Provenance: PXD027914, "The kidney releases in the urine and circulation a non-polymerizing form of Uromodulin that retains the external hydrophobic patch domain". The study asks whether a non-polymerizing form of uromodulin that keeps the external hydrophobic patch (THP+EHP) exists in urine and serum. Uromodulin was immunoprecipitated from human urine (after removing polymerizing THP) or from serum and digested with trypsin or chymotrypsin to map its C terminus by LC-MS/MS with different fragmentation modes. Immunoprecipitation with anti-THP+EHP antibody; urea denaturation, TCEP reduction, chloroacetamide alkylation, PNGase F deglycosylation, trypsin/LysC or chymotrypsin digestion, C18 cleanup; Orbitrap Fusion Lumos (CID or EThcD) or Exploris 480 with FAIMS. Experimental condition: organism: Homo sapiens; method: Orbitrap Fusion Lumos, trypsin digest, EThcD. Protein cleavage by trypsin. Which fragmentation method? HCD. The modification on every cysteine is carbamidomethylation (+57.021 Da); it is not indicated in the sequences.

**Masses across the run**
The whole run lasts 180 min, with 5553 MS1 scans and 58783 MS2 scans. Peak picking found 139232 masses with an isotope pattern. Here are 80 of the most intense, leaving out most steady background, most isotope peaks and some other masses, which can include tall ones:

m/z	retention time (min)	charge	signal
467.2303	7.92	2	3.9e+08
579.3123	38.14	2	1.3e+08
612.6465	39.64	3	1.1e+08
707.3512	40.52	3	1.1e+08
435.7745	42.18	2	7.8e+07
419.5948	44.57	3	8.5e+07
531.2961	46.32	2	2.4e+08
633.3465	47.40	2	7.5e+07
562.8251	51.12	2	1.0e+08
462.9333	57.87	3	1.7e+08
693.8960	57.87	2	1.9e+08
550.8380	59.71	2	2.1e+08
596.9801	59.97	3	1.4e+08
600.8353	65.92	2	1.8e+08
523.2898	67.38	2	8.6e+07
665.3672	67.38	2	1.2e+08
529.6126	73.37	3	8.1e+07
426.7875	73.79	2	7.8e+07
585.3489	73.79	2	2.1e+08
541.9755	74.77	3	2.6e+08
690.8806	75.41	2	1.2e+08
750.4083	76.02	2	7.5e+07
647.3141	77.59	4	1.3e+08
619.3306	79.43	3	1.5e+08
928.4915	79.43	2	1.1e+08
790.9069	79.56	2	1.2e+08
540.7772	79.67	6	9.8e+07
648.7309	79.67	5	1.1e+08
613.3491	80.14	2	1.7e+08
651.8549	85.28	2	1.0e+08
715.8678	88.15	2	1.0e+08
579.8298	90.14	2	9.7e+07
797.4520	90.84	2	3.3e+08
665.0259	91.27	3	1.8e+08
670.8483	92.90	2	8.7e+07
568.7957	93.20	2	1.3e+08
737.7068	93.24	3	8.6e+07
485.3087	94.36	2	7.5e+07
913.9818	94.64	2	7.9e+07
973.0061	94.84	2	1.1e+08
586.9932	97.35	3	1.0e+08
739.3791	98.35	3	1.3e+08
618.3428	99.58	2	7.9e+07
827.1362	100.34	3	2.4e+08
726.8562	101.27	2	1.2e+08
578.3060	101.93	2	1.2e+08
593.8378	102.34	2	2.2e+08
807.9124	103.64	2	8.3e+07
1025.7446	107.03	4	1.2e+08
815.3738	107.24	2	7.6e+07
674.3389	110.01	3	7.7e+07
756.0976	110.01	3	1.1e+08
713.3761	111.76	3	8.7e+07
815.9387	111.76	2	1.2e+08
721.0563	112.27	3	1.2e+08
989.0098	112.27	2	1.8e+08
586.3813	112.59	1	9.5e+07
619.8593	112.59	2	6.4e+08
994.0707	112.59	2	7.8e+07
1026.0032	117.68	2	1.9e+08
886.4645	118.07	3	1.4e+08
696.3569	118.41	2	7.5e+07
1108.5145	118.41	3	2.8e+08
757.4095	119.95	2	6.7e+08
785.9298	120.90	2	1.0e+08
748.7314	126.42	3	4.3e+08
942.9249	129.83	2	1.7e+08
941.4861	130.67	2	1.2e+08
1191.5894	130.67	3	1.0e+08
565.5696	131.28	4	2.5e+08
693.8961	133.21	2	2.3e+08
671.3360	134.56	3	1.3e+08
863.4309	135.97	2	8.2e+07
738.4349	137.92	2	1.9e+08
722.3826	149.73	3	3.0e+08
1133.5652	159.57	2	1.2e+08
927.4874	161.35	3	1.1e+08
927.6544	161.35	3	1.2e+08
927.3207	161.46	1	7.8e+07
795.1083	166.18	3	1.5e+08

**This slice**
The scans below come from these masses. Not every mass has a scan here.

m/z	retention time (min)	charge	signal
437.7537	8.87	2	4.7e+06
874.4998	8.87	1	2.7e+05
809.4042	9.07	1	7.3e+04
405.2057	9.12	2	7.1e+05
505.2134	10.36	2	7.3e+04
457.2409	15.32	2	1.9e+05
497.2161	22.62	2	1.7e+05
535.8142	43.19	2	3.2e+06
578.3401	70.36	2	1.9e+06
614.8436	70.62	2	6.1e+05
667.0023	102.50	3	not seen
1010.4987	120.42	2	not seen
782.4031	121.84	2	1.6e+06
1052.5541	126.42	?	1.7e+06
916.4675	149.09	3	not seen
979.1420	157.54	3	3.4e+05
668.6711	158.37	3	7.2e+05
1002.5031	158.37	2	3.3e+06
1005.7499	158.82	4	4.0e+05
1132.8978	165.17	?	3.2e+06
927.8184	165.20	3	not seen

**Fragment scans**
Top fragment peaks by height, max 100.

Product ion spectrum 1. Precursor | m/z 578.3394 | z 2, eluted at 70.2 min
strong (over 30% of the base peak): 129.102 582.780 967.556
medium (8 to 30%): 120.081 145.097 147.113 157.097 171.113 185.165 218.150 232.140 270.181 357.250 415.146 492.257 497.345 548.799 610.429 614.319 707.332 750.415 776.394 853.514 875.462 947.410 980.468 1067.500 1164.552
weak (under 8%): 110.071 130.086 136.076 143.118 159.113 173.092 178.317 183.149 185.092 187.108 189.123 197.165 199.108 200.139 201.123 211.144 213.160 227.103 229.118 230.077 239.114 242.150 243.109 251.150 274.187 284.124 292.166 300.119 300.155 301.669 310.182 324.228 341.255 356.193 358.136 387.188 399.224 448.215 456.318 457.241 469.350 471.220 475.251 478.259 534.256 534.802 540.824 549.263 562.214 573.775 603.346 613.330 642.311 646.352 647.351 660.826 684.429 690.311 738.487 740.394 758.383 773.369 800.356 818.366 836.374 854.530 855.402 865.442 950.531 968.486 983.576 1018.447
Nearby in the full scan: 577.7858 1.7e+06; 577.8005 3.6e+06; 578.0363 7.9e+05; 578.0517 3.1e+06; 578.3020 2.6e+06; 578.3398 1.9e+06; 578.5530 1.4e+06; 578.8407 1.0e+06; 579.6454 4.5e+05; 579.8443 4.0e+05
Labelled peaks: y(2)-H2O 171.113; y(2) 189.123; b(2)-NH3 211.144; b(3)-NH3 324.228; b(3) 341.255; a(5) 469.350; b(5) 497.345; b(10)^2 540.824; b(6) 610.429; y(6)-NH3 642.311; b(7) 738.487; y(7)-H2O 740.394; b(8) 853.514; b(9)-NH3 950.531; b(9) 967.556
Best hit: KVLGVIQDNLG
Conf.: 90%

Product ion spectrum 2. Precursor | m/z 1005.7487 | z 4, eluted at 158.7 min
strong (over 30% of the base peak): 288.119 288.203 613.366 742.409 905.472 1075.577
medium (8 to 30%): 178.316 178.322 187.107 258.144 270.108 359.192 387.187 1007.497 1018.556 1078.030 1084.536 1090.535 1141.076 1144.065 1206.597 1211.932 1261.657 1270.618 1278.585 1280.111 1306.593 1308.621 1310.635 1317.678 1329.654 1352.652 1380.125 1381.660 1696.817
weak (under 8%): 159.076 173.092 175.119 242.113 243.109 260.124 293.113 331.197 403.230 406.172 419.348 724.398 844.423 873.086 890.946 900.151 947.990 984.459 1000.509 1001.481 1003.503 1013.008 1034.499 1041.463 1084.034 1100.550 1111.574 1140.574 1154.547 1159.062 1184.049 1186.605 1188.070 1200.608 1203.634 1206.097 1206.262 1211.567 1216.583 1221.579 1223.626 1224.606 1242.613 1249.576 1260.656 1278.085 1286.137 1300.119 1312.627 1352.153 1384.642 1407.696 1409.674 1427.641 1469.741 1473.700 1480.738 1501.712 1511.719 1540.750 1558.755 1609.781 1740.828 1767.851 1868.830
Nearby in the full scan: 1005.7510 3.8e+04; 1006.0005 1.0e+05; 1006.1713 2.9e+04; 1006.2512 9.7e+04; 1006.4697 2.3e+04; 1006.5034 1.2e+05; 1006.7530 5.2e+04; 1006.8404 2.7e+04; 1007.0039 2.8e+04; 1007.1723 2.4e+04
Labelled peaks: b(2) 173.092; y(1) 175.119; int GGQ 243.109; a(3) 260.124; b(3)-H2O 270.108; b(3) 288.119; y(2) 288.203; int EY 293.113; a(4) 359.192; b(4) 387.187; y(3) 403.230; int YGGQ 406.172; y(5) 613.366; y(6)-H2O 724.398; y(6) 742.409; y(7) 905.472; b(30)^3 1001.481; y(8) 1018.556; b(21)^2 1034.499; y(9) 1075.577; b(22)^2 1084.034; b(22)^2+i 1084.536; b(23)^2 1140.574; b(23)^2+i 1141.076; y(10)-NH3 1186.605; y(10) 1203.634; b(24)^2 1206.097; b(35)^3 1206.597; y(34)^3 1211.932; y(11) 1260.656; y(11)+i 1261.657; b(25)^2 1270.618; y(12) 1317.678; b(26)^2 1352.153; b(26)^2+i 1352.652; b(14) 1427.641; y(13) 1480.738; b(30)^2 1501.712; y(14) 1609.781; b(17) 1696.817; y(15) 1740.828; b(18) 1767.851
Best hit: ATDVPTYVEHGAADLGVAGKDVLMEYGGQGLYEPLDLR
Conf.: 99%
Looks chimeric with: SAVFGGMSDVVVHSMQYMSEDDLTAIAR/3 at m/z 1006.14, with b(2) 159.076; b(3) 258.144; y(9) 1003.503; y(10) 1090.535; y(11) 1221.579; y(12) 1384.642

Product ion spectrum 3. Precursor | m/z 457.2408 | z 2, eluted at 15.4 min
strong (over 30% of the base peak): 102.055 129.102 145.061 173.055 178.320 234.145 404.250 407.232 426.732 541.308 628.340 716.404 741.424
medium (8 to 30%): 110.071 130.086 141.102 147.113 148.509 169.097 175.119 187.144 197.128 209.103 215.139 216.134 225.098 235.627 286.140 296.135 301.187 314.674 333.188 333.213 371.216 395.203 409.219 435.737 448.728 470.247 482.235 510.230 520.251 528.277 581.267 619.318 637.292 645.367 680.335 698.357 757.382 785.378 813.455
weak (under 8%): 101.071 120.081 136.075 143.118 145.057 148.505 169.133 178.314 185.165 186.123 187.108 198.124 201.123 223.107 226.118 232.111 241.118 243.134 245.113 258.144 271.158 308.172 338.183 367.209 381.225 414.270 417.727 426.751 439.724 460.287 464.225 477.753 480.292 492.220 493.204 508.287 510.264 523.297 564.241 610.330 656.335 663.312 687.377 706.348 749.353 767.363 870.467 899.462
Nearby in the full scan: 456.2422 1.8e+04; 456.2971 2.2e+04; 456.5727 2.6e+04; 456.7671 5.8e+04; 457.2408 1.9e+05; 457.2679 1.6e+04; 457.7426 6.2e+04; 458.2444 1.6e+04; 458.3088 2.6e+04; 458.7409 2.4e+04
Labelled peaks: imm(E) 102.055; imm(H) 110.071; y(1)-H2O 129.102; y(1)-NH3 130.086; a(1) 145.061; y(1) 147.113; int VS-H2O 169.097; b(1) 173.055; int VS 187.108; int IS 201.123; int HA 209.103; y(2)-H2O 216.134; int SH 225.098; y(2) 234.145; a(2) 258.144; y(5)^2 271.158; b(2) 286.140; int SHA 296.135; int HAV 308.172; y(6)^2 314.674; y(3) 333.213; int ISH 338.183; y(7)^2 371.216; int SHAV 395.203; y(4) 404.250; int ISHA 409.219; precursor-NH3^2 448.728; a(4) 482.235; b(4)-H2O 492.220; b(4) 510.230; y(5)-H2O 523.297; y(5) 541.308; b(5) 581.267; y(6)-H2O 610.330; y(6) 628.340; b(6) 680.335; y(7) 741.424; b(7)-H2O 749.353; b(7) 767.363
Best hit: [Carbamyl]-EISHAVSK
Conf.: 90%

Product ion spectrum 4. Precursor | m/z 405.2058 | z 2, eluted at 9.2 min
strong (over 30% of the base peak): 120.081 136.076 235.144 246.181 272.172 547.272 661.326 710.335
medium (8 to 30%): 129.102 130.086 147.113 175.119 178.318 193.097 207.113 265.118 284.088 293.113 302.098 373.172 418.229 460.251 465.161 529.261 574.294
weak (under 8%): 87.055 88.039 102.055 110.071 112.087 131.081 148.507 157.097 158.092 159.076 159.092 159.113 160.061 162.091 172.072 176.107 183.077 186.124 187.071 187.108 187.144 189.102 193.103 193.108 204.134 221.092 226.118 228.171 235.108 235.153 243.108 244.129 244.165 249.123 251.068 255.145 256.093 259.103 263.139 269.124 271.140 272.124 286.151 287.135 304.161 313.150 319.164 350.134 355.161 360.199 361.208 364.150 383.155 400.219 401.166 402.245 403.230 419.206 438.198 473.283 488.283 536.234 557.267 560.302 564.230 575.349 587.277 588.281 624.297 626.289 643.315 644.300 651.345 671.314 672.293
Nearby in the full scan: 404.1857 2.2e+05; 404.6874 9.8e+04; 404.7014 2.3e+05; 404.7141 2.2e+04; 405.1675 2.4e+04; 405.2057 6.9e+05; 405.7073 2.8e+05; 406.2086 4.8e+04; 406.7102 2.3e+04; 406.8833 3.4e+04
Labelled peaks: imm(D) 88.039; imm(E) 102.055; y(1)-H2O 129.102; y(1)-NH3 130.086; imm(Y) 136.076; y(1) 147.113; int EG-CO 159.076; int EG 187.071; y(2)-H2O 228.171; a(2) 235.144; y(2) 246.181; b(2) 263.139; int YE-CO 265.118; int GDV 272.124; int EGD-H2O 284.088; int YE 293.113; int EGD 302.098; int YEG 350.134; y(3) 361.208; y(4)-H2O 400.219; int EGDV 401.166; y(4) 418.229; int YEGD 465.161; y(5)-H2O 529.261; a(5) 536.234; y(5) 547.272; b(5) 564.230; y(6) 710.335
Best hit: VYEGDVK
Conf.: 99%

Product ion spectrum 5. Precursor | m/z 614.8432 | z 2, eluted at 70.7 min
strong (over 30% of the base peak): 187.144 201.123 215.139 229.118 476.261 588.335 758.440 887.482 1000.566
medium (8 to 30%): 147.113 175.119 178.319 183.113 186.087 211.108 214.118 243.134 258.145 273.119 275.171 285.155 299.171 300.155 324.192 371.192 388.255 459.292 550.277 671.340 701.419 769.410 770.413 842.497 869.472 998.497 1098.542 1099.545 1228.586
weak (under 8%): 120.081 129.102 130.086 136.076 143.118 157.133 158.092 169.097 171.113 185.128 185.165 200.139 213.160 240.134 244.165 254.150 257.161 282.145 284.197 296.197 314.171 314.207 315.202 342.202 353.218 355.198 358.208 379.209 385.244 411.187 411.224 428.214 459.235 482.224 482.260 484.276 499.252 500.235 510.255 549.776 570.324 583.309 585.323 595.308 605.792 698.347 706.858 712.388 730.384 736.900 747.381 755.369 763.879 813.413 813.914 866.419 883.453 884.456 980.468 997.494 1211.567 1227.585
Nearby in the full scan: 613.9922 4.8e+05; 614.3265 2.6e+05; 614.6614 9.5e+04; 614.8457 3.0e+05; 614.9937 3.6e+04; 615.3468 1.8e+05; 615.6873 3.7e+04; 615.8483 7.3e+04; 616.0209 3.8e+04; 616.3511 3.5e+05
Labelled peaks: y(1)-H2O 129.102; y(1)-NH3 130.086; y(1) 147.113; a(2) 201.123; b(2)-H2O 211.108; b(2) 229.118; y(2)-H2O 257.161; y(2)-NH3 258.145; y(2) 275.171; int LEG-H2O 282.145; int LEG 300.155; int IEA 314.171; a(3) 314.207; b(3)-H2O 324.192; b(3) 342.202; int GIEA 371.192; y(3) 388.255; y(4) 459.292; b(5)-H2O 510.255; y(5)-H2O 570.324; y(5) 588.335; y(6) 701.419; y(7) 758.440; y(8)-H2O 869.472; y(8) 887.482; y(9) 1000.566
Best hit: EVLEGIEAIQK
Conf.: 99%

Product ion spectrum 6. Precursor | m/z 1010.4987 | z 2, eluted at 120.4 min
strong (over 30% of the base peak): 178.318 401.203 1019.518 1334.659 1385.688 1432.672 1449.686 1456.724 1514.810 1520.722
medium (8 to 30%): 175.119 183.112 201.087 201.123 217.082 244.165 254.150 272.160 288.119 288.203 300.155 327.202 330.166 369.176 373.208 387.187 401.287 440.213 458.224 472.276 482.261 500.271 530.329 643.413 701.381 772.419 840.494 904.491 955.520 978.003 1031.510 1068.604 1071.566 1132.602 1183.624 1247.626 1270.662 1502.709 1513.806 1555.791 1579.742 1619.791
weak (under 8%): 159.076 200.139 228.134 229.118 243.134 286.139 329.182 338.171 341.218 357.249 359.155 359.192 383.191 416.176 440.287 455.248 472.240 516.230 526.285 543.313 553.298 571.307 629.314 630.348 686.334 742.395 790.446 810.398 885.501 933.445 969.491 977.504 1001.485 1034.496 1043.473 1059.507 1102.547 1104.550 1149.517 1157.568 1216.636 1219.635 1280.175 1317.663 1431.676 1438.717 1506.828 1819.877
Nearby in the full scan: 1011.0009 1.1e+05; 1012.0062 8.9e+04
Labelled peaks: int SA 159.076; y(1) 175.119; b(2)-H2O 183.112; int AE 201.087; b(2) 201.123; int EV 229.118; int LE 243.134; a(3) 244.165; b(3)-H2O 254.150; b(3) 272.160; int VAD 286.139; int SAE 288.119; y(2) 288.203; int AEV 300.155; a(4) 373.208; b(4)-H2O 383.191; int SAEV 387.187; b(4) 401.203; y(3) 401.287; a(5) 472.276; b(5)-H2O 482.261; b(5) 500.271; y(4) 530.329; a(6) 543.313; b(6)-H2O 553.298; b(6) 571.307; y(5) 643.413; b(7) 686.334; y(6) 790.446; y(14)^2 810.398; y(7)-CH4SO 840.494; y(7) 904.491; y(8)-CH4SO 955.520; b(10) 1001.485; y(8) 1019.518; y(9)-CH4SO 1068.604; y(9) 1132.602; y(10)-CH4SO 1183.624; y(10) 1247.626; y(11)-CH4SO 1270.662; y(11) 1334.659; y(12)-CH4SO 1385.688; y(12)-H2O 1431.676; y(12)-NH3 1432.672; y(12) 1449.686; y(13)-CH4SO 1456.724; y(13)-H2O 1502.709; y(13) 1520.722; y(14)-CH4SO 1555.791; y(14) 1619.791; y(16) 1819.877
Best hit: LSAEVADSDLDNM[Oxidation]LEILR
Conf.: 99%

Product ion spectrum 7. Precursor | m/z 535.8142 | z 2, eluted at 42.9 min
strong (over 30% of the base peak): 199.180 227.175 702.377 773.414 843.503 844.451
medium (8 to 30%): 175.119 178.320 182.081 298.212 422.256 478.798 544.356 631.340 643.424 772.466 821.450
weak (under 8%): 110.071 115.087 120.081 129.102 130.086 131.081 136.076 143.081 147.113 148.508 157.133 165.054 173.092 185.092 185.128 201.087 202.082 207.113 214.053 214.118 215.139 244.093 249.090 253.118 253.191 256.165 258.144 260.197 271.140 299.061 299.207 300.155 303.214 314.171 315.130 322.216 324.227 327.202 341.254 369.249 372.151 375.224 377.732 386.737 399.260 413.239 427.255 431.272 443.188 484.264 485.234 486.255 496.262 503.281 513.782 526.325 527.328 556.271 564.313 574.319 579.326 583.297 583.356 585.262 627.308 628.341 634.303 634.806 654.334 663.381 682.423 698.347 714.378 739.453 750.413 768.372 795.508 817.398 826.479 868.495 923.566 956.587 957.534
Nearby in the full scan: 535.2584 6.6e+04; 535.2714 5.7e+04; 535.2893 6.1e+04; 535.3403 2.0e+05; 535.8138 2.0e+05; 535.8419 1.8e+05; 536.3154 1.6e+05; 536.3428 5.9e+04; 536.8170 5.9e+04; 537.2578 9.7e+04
Labelled peaks: int AA-CO 115.087; y(1)-H2O 129.102; y(1)-NH3 130.086; int AA 143.081; y(1) 147.113; int LA-CO 157.133; int LA 185.128; a(2) 199.180; int AAA 214.118; b(2) 227.175; int QD 244.093; int LAA 256.165; y(2) 260.197; int AAAG 271.140; b(3) 298.212; int AQD 315.130; int LAAA 327.202; a(4) 341.254; b(4) 369.249; int GAQD 372.151; y(3) 375.224; y(4)-NH3 486.255; y(4) 503.281; y(5) 574.319; y(6) 631.340; y(7) 702.377; y(8) 773.414; y(9) 844.451; y(10) 957.534
Best hit: LLAAAGAQDLK
Conf.: 99%

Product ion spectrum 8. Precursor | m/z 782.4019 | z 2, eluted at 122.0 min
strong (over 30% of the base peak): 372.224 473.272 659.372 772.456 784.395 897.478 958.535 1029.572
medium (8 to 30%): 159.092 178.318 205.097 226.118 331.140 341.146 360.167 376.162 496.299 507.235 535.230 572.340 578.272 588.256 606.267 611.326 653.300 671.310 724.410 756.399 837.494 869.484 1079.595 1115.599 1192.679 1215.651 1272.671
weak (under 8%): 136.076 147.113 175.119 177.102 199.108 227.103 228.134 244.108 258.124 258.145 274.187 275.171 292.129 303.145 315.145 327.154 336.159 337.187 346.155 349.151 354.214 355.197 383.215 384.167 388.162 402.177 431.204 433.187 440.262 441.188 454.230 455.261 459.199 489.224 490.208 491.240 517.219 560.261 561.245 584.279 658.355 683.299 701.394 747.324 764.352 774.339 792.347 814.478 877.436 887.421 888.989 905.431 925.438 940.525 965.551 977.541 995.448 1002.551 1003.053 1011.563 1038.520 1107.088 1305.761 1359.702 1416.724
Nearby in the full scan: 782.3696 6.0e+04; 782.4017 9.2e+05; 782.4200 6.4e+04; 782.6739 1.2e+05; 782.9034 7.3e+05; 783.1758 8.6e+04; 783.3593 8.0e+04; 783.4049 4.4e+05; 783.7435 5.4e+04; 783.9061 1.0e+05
Labelled peaks: y(1) 147.113; imm(W) 159.092; a(2) 177.102; int TP 199.108; b(2) 205.097; int PQ 226.118; int GW 244.108; int WA 258.124; y(2)-NH3 258.145; y(2) 275.171; b(3) 292.129; int GWA 315.145; b(4)-H2O 331.140; b(4) 349.151; y(3)-H2O 354.214; y(3)-NH3 355.197; y(3) 372.224; int GSGW 388.162; int SGWA 402.177; y(4)-H2O 455.261; y(4) 473.272; a(5) 507.235; b(5)-H2O 517.219; b(5) 535.230; y(5) 572.340; a(6) 578.272; b(6)-H2O 588.256; b(6) 606.267; y(6) 659.372; a(7) 764.352; y(7) 772.456; b(7)-H2O 774.339; b(7) 792.347; a(8) 877.436; b(8)-H2O 887.421; b(8) 905.431; y(8)-H2O 940.525; y(8) 958.535; y(9)-H2O 1011.563; y(9) 1029.572; y(10) 1215.651; y(11) 1272.671; y(12) 1359.702; y(13) 1416.724
Best hit: FGSGWAWLSVTPQK
Conf.: 99%
Looks chimeric with: RSEPNSLLPENLNDNKIINQLIDLHAR/4 at m/z 782.43, with y(1) 175.119; y(3) 383.215; y(4) 496.299; b(5) 584.279; y(5) 611.326; b(6) 671.310; y(6) 724.410; b(7) 784.395; y(7) 837.494; b(8) 897.478; y(8) 965.551; y(9) 1079.595; y(10) 1192.679; y(11) 1305.761

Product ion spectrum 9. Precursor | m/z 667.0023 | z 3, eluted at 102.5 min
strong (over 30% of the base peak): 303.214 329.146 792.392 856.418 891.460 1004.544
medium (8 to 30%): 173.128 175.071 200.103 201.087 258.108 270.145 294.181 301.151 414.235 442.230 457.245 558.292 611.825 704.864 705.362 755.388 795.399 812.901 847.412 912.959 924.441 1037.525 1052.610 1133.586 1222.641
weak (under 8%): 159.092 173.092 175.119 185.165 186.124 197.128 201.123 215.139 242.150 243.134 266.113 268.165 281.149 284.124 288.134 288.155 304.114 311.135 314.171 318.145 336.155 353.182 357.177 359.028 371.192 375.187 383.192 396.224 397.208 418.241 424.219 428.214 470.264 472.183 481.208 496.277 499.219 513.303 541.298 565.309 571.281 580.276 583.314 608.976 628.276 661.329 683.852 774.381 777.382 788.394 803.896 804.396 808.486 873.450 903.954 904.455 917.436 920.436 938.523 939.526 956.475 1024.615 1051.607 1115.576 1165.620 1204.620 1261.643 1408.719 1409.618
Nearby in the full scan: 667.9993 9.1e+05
Labelled peaks: imm(W) 159.092; b(2) 175.071; y(1) 175.119; b(3)-H2O 270.145; b(3) 288.155; y(2) 303.214; int SDT 304.114; b(4)-H2O 357.177; b(4) 375.187; y(3) 418.241; y(4) 565.309; y(14)^3 571.281; y(9)^2 583.314; y(15)^3 608.976; y(10)^2 611.825; y(11)^2 704.864; y(12)^2 755.388; y(6)-H2O 777.382; y(6) 795.399; y(13)-H2O^2 803.896; y(13)-NH3^2 804.396; y(13)^2 812.901; y(14)-H2O^2 847.412; y(14)^2 856.418; y(15)-H2O^2 903.954; y(15)-H2O^2+i 904.455; y(15)^2 912.959; y(7) 924.441; y(16)^2 956.475; y(8) 1037.525; y(9) 1165.620; y(10) 1222.641; y(11) 1408.719
Best hit: SSISDTWGKLEETFDKR
Conf.: 90%

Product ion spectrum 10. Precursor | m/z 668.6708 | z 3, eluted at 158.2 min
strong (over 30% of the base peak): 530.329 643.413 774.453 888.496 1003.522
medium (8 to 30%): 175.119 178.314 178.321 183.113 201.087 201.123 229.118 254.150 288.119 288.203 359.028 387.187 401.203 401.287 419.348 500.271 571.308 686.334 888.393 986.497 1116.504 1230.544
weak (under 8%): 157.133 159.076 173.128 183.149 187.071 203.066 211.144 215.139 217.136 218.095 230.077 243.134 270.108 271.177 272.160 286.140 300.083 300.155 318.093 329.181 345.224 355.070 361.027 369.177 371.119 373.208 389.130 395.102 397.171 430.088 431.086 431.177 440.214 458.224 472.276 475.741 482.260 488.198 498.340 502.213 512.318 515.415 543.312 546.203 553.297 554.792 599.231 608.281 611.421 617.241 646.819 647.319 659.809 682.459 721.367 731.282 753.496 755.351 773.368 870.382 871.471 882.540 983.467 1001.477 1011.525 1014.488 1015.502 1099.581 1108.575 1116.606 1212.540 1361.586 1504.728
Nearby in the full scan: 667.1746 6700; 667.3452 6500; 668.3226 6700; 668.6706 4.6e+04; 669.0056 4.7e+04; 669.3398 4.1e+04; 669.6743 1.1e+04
Against scan 6, this peptide measures about 15.99 Da lighter. Recurring here: that scan's b(6), b(7), b(10), y(1), y(2), y(3), y(4) and y(5). Shifted by that mass: that scan's y(6) to 774.453, y(7) to 888.496, y(8) to 1003.522, y(9) to 1116.606, y(13) to 1504.728.
Labelled peaks: int SA 159.076; a(2) 173.128; y(1) 175.119; b(2)-H2O 183.113; int AD 187.071; int AE 201.087; b(2) 201.123; int DS 203.066; int LE-CO 215.139; int EV 229.118; int DN 230.077; int LE 243.134; b(3)-H2O 254.150; int SAE-H2O 270.108; y(2)-NH3 271.177; b(3) 272.160; int VAD 286.140; int SAE 288.119; y(2) 288.203; int DSD-H2O 300.083; int AEV 300.155; int DSD 318.093; a(4) 373.208; int SAEV 387.187; int ADSD 389.130; b(4) 401.203; y(3) 401.287; int DSDL 431.177; a(5) 472.276; b(5)-H2O 482.260; b(5) 500.271; y(4)-H2O 512.318; y(4) 530.329; a(6) 543.312; b(6)-H2O 553.297; b(6) 571.308; y(5) 643.413; b(7) 686.334; b(8)-H2O 755.351; b(8) 773.368; y(6) 774.453; b(9)-H2O 870.382; y(7)-NH3 871.471; b(9) 888.393; y(7) 888.496; b(10)-H2O 983.467; y(8)-NH3 986.497; b(10) 1001.477; y(8) 1003.522; y(9)-NH3 1099.581; b(11) 1116.504; y(9) 1116.606; b(12)-H2O 1212.540; b(12) 1230.544; b(13) 1361.586; y(13) 1504.728
Best hit: LSAEVADSDLDNMLEILR
Conf.: 99%

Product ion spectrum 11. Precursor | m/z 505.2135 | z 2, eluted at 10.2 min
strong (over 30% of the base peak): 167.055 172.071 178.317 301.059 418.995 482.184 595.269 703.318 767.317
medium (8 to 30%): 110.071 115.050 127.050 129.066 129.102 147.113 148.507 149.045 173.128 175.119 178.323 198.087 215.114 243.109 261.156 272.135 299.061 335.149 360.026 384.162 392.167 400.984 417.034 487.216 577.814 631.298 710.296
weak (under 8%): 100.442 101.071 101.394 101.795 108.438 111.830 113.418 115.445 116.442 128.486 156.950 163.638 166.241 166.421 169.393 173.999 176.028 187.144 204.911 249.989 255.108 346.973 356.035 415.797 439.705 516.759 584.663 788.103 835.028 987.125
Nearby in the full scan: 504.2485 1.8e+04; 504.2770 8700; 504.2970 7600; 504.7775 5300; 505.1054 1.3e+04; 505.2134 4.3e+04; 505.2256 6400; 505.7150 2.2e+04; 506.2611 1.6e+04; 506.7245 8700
Labelled peaks: b(2) 115.050; b(3) 172.071; y(1) 175.119; a(4) 215.114; b(4) 243.109; y(2) 335.149; y(6)^2 384.162; y(3) 482.184; y(4) 595.269; y(6)-CH4SO 703.318; y(5) 710.296; y(6) 767.317
Best hit: GGGAGDLM[Oxidation]CR
Conf.: 99%

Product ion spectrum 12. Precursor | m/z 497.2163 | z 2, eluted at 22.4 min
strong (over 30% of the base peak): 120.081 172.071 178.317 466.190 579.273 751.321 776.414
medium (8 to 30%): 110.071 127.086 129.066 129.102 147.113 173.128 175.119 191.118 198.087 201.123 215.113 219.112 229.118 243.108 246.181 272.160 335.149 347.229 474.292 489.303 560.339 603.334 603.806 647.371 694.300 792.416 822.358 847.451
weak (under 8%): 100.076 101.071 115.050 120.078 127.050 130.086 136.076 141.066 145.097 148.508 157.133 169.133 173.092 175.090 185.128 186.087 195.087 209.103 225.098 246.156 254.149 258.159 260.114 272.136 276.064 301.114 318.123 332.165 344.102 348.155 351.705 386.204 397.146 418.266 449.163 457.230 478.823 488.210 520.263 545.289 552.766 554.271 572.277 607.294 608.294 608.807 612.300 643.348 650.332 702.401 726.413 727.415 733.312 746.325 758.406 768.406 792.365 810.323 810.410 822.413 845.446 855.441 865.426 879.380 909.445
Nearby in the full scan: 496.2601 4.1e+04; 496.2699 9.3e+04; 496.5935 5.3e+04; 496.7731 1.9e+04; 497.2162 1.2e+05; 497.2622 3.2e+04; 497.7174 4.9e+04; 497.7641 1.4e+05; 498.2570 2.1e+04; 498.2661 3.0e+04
Against scan 11, the neutral mass is about 15.99 Da lighter. Recurring here: that scan's b(2), b(3), b(4), y(1) and y(2). Moved by the same mass: that scan's y(3) to 466.190, y(4) to 579.273, y(5) to 694.300, y(6) to 751.321.
Labelled peaks: b(2) 115.050; b(3) 172.071; y(1) 175.119; int GGA 186.087; a(4) 215.113; b(4)-H2O 225.098; b(4) 243.108; int GAGD 301.114; y(2)-NH3 318.123; y(2) 335.149; b(6)-H2O 397.146; y(3)-NH3 449.163; y(3) 466.190; precursor-H2O^2 488.210; y(4) 579.273; y(5) 694.300; y(6)-H2O 733.312; y(6) 751.321; y(7) 822.358; y(8) 879.380
Best hit: GGGAGDLMCR
Conf.: 99%

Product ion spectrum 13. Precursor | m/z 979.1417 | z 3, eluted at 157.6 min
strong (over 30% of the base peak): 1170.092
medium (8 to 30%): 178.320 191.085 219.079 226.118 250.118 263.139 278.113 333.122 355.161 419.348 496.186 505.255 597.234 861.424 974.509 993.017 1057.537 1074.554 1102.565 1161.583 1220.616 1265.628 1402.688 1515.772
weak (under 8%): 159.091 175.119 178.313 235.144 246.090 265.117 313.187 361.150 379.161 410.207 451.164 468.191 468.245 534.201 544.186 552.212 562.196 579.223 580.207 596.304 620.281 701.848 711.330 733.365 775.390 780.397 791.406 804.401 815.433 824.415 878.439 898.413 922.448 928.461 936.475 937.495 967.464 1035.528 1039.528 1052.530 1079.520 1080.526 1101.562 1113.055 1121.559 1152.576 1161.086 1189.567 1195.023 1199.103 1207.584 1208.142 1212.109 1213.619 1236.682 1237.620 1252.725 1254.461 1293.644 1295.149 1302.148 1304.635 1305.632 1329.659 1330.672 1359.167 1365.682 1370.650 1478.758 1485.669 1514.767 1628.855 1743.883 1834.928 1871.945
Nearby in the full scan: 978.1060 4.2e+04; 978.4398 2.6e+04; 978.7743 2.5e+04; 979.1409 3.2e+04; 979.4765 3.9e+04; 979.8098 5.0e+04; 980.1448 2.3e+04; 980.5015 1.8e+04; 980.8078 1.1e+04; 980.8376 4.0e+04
Labelled peaks: y(1) 175.119; a(2) 191.085; b(2) 219.079; int PQ 226.118; int MN 246.090; int NY-CO 250.118; int YT 265.117; int NY 278.113; b(3) 333.122; int PQE 355.161; int NYT-H2O 361.150; int NYT 379.161; a(4) 468.191; int PQEI 468.245; b(4) 496.186; y(4) 505.255; b(5)-H2O 579.223; b(5)-NH3 580.207; int PQEIQ 596.304; b(5) 597.234; y(5) 620.281; y(12)^2 701.848; int PQEIQD 711.330; y(6) 733.365; y(7) 804.401; y(8) 861.424; y(16)^2 936.475; y(9) 974.509; y(17)^2 993.017; y(18)^2 1057.537; y(10) 1102.565; y(19)-NH3^2 1113.055; y(19)^2 1121.559; y(20)-H2O^2 1161.086; y(20)-NH3^2 1161.583; y(20)^2 1170.092; y(21)-NH3^2 1212.109; y(21)^2 1220.616; y(11) 1265.628; y(22)-NH3^2 1293.644; y(22)^2 1302.148; y(23)^2 1359.167; y(12) 1402.688; y(13) 1515.772; y(14) 1628.855; y(15) 1743.883; y(16) 1871.945
Best hit: SMNYTPQEIQDLLHYQIGALDGICR
Conf.: 99%
Looks chimeric with: KDTTIFFQADKGVDYGDLMSVMDALR/3 at m/z 979.48, with y(7) 791.406; y(8) 922.448; y(9) 1035.528; y(11) 1207.584; y(12) 1370.650; y(13) 1485.669

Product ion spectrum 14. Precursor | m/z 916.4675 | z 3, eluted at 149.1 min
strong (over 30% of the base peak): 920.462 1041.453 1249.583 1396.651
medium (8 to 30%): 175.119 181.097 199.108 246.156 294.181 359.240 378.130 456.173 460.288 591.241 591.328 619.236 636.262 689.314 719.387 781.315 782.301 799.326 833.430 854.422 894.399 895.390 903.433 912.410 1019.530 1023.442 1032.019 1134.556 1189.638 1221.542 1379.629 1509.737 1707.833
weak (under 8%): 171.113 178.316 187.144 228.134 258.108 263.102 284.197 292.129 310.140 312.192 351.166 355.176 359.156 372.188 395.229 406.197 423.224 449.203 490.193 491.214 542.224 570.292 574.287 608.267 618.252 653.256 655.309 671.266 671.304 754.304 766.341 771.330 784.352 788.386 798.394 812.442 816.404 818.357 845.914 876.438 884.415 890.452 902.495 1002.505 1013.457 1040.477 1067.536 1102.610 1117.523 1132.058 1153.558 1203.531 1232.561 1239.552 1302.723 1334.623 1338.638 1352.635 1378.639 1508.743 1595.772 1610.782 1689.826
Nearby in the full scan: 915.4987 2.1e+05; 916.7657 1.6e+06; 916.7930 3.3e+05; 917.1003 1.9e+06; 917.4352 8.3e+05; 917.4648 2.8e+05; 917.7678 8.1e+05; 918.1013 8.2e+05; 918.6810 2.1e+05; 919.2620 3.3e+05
Labelled peaks: y(1) 175.119; y(3)^2 181.097; b(4) 372.188; y(7) 788.386; y(15)^2 798.394; y(17)^2 890.452; y(9)-NH3 1023.442; y(19)^2 1032.019; y(9) 1040.477; y(20)^2 1067.536; y(21)^2 1132.058; y(10) 1153.558; y(12) 1338.638; y(14) 1508.743; y(15) 1595.772
Best hit: SAVNLEAPWALSGLGQLHDAIQDADR
Conf.: 90%
Looks chimeric with: TGGEWISSLALEDLVSR/2 at m/z 916.97, with y(8) 902.495; y(10) 1102.610; y(11) 1189.638; y(12) 1302.723

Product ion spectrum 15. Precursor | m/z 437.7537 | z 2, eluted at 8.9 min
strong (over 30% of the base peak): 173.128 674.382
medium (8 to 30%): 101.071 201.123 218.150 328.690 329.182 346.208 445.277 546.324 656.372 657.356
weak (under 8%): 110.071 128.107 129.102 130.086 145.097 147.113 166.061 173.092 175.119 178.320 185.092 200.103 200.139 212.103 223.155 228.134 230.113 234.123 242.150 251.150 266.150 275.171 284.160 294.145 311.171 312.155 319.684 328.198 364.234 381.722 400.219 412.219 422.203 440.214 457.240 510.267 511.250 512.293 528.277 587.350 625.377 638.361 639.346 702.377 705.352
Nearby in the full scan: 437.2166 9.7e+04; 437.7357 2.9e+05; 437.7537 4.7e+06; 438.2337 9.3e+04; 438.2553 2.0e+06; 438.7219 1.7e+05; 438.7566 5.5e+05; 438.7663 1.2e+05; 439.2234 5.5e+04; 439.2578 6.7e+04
Labelled peaks: imm(Q) 101.071; y(1)-H2O 129.102; y(1)-NH3 130.086; y(1) 147.113; a(2) 173.128; int QA 200.103; y(2)-H2O 200.139; b(2) 201.123; int QT-H2O 212.103; y(2) 218.150; int VQ 228.134; int QT 230.113; int IQ 242.150; b(3)-H2O 311.171; b(3)-NH3 312.155; y(3)-H2O 328.198; y(6)-H2O^2 328.690; b(3) 329.182; y(3) 346.208; int TVQA 400.219; b(4)-H2O 412.219; y(4) 445.277; int QTVQ 457.240; y(5) 546.324; b(6)-H2O 639.346; y(6)-H2O 656.372; b(6) 657.356; y(6) 674.382
Best hit: SIQTVQAK
Conf.: 99%

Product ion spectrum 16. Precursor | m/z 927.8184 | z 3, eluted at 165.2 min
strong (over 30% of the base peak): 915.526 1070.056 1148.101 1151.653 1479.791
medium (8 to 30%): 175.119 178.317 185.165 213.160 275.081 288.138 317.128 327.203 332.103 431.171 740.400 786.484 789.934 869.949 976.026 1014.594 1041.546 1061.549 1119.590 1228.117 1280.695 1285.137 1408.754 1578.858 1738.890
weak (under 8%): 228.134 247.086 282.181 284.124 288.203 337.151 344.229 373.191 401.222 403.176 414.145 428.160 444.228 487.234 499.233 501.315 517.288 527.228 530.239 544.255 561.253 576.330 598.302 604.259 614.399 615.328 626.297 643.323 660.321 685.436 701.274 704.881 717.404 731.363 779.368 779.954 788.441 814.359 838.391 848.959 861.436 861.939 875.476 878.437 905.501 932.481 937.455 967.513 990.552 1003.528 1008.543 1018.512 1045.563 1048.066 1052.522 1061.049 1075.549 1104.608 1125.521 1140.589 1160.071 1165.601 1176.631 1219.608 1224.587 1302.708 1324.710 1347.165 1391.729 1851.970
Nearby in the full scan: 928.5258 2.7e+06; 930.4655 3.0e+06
Labelled peaks: y(1) 175.119; a(2) 185.165; b(2) 213.160; int LN 228.134; int NC-CO 247.086; int NC 275.081; int VGM 288.138; y(2) 288.203; int CGV 317.128; b(3) 327.203; int NCG 332.103; int VIC 373.191; int GMVI 401.222; int NCGV 431.171; int ICVA 444.228; b(4) 487.234; y(4) 501.315; b(5)-NH3 527.228; b(5) 544.255; y(10)^2 576.330; y(5) 614.399; a(6) 615.328; b(6)-NH3 626.297; b(6) 643.323; y(6) 685.436; y(12)^2 704.881; y(13)^2 740.400; y(7) 786.484; y(14)^2 789.934; b(8)-NH3 814.359; y(15)-NH3^2 861.436; y(15)-NH3^2+i 861.939; y(15)^2 869.949; y(8) 915.526; y(17)-NH3^2 967.513; y(17)^2 976.026; y(9) 1014.594; y(18)^2 1041.546; y(19)-H2O^2 1061.049; y(19)-NH3^2 1061.549; y(19)^2 1070.056; y(20)^2 1119.590; y(21)^2 1148.101; y(10) 1151.653; y(22)-NH3^2 1219.608; y(22)^2 1228.117; y(11) 1280.695; y(23)^2 1285.137; y(12)-NH3 1391.729; y(12) 1408.754; y(13) 1479.791; y(14) 1578.858; y(15) 1738.890; y(16) 1851.970
Best hit: VLNCGVGMVICVAQEHVETALNVLR
Conf.: 90%

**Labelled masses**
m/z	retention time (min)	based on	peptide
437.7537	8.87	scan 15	SIQTVQAK
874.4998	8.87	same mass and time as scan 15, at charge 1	SIQTVQAK
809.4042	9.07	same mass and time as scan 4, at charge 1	VYEGDVK
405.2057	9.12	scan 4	VYEGDVK
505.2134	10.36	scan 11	GGGAGDLM[Oxidation]CR
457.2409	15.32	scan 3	[Carbamyl]-EISHAVSK
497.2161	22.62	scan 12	GGGAGDLMCR
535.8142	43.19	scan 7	LLAAAGAQDLK
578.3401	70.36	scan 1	KVLGVIQDNLG
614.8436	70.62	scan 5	EVLEGIEAIQK
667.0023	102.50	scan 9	SSISDTWGKLEETFDKR
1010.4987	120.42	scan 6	LSAEVADSDLDNM[Oxidation]LEILR
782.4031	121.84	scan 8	FGSGWAWLSVTPQK
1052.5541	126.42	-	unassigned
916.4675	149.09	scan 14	SAVNLEAPWALSGLGQLHDAIQDADR
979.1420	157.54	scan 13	SMNYTPQEIQDLLHYQIGALDGICR
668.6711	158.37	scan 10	LSAEVADSDLDNMLEILR
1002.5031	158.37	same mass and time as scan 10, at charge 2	LSAEVADSDLDNMLEILR
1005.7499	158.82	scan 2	ATDVPTYVEHGAADLGVAGKDVLMEYGGQGLYEPLDLR
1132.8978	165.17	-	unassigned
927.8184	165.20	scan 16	VLNCGVGMVICVAQEHVETALNVLR